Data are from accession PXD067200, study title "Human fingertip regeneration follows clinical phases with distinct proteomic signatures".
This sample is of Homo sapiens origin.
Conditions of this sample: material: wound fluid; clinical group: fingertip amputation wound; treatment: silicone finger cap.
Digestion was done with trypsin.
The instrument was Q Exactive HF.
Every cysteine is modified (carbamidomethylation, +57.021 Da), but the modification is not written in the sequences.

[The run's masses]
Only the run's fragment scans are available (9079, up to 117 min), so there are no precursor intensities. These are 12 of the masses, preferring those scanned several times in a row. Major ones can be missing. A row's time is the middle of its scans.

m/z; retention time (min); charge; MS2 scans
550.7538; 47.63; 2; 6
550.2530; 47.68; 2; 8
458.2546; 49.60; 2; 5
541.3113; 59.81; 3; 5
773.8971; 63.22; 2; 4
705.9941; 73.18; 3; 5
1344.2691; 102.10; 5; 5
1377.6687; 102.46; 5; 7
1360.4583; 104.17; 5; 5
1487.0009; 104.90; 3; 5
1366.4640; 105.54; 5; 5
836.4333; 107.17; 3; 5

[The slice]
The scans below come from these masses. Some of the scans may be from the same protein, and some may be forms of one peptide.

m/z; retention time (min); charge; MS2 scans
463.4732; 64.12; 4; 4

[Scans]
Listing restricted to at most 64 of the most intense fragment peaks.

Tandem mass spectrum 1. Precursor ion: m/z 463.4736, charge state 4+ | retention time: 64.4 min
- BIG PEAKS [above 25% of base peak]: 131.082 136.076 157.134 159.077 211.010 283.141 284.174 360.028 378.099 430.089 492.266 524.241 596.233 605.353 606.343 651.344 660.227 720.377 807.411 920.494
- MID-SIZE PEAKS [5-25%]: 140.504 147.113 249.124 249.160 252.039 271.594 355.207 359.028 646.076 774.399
Explained peaks: {"y1 +K": 147.113, "y2 +H": 284.174, "y3 +A": 355.207, "y4 +H": 492.266, "y5 +L": 605.353, "y6 +D": 720.377, "y7 +S": 807.411, "y8 +L": 920.494, "b3 +DDM(+15.99)": 378.099, "b6 +PNA": 660.227, "b6-CH4SO": 596.233, "int PNA": 283.141}
Sequence: DDM(+15.99)PNALSALSDLHAHK
Est. probability: 98%
Source protein: Hemoglobin subunit alpha (HBA1, P69905) (or a close relative)

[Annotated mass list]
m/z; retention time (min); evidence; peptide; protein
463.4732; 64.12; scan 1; DDM(+15.99)PNALSALSDLHAHK; HBA1 (or a close relative)